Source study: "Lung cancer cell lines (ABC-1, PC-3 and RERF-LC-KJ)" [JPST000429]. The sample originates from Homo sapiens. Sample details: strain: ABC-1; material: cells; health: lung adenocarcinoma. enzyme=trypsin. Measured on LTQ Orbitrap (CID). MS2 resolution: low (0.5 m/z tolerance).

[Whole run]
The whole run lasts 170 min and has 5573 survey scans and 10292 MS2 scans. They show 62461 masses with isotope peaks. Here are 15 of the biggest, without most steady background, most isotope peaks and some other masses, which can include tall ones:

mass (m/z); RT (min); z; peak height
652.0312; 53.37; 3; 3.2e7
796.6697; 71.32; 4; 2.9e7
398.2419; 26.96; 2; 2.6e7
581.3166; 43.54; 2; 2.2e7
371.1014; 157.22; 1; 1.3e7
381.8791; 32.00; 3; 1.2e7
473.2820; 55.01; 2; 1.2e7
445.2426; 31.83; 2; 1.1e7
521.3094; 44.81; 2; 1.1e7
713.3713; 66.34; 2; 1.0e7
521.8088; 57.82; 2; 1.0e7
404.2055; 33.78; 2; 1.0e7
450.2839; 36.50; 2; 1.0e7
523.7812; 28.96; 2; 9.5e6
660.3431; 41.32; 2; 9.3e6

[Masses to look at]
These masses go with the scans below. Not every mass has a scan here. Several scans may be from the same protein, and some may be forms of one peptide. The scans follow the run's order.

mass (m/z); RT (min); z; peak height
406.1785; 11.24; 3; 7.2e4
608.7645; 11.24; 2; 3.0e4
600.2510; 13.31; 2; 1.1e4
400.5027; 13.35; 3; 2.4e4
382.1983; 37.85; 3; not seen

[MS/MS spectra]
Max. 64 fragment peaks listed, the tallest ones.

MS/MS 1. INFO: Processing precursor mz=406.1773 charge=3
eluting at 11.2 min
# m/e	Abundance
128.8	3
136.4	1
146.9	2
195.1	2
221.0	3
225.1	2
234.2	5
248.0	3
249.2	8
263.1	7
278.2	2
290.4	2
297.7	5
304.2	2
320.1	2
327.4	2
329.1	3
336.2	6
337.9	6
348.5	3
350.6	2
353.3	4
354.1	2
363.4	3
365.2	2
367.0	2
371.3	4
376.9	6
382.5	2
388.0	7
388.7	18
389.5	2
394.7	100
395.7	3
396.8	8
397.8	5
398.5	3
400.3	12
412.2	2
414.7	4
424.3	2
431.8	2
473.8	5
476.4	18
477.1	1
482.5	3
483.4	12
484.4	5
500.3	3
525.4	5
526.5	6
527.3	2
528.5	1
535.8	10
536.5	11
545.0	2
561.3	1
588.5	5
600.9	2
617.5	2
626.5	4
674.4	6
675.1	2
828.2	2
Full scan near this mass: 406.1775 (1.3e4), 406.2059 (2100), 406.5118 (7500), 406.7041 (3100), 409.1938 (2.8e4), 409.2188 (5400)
Top hit: QHYNC[+71.0371]EHSK (90%)
Protein: Serpin H1 (SERPINH1, P50454)
Assigned peaks: 234.2 = y2, 371.3 = y3, 500.3 = y4, 674.4 = y5, 337.9 = y5++, 394.7 = y6++, 476.4 = y7++, 353.3 = y3-H2O, 249.2 = b2-NH3, 412.2 = b3-NH3, 483.4 = b7-H2O++ or y4-NH3, 535.8 = b8++ or y8-H2O++, 400.3 = parent-H2O+++

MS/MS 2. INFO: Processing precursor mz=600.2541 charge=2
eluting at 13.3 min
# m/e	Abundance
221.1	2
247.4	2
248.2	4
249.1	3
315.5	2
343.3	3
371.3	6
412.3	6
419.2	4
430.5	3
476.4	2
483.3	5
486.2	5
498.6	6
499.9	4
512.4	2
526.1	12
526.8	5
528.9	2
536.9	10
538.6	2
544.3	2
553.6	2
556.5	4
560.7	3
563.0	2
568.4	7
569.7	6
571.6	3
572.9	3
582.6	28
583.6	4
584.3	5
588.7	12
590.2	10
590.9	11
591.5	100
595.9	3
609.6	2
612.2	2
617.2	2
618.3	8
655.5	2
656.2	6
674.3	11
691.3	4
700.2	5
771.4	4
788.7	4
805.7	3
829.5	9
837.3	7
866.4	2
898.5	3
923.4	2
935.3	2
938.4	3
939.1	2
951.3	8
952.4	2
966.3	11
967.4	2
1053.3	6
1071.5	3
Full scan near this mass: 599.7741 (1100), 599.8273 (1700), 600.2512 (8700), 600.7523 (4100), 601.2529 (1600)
Top hit: [-17.0265]-QHYNC[+71.0371]EHSK (90%)
Protein: Serpin H1 (SERPINH1, P50454)
Assigned peaks: 371.3 = y3, 674.3 = y5, 951.3 = y7, 412.3 = b3, 526.1 = b4, 700.2 = b5, 829.5 = b6, 966.3 = b7, 1053.3 = b8, 656.2 = y5-H2O, 1071.5 = y8-NH3, 221.1 = a2, 591.5 = parent-H2O++, 952.4 = y7 isotope, 967.4 = b7 isotope

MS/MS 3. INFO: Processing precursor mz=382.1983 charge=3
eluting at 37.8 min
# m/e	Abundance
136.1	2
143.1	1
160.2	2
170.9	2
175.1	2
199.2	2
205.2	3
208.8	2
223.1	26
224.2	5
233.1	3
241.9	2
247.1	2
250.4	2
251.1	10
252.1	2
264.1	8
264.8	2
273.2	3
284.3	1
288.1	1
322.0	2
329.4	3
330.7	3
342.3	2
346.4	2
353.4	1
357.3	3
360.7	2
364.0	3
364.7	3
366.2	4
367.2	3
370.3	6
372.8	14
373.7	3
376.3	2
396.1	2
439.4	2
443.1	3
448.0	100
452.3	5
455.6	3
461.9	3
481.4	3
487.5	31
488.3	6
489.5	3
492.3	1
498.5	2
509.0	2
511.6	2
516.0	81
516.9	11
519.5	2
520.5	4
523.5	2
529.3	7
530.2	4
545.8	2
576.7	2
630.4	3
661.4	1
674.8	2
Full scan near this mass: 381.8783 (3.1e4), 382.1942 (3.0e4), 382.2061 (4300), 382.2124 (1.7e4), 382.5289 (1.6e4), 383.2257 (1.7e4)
Top hit: IGAC[+71.0371]ELNEPK (35%)
Protein: ATP-dependent RNA helicase DHX29 (DHX29, Q7Z478), if the peptide is right
Assigned peaks: 452.3 = y7++, 516.0 = y9++, 487.5 = y4 or y8++

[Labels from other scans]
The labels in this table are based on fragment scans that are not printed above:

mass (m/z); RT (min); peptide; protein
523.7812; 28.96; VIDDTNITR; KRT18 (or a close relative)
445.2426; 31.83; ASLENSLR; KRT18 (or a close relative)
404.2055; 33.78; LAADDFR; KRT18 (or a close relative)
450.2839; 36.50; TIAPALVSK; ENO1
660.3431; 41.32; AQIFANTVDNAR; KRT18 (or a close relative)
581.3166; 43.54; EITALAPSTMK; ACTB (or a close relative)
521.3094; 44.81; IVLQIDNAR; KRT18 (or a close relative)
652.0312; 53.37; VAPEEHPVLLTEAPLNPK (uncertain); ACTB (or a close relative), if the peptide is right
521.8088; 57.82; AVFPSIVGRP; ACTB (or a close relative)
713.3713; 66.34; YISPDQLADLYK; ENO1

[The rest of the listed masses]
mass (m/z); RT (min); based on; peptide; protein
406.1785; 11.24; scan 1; QHYNC[+71.0371]EHSK; SERPINH1
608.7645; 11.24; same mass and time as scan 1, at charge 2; QHYNC[+71.0371]EHSK; SERPINH1
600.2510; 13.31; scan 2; [-17.0265]-QHYNC[+71.0371]EHSK; SERPINH1
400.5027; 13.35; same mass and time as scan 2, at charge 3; [-17.0265]-QHYNC[+71.0371]EHSK; SERPINH1
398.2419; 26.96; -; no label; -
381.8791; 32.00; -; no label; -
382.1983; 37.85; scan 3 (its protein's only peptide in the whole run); IGAC[+71.0371]ELNEPK (only a guess); DHX29, if the peptide is right (rests on one peptide)
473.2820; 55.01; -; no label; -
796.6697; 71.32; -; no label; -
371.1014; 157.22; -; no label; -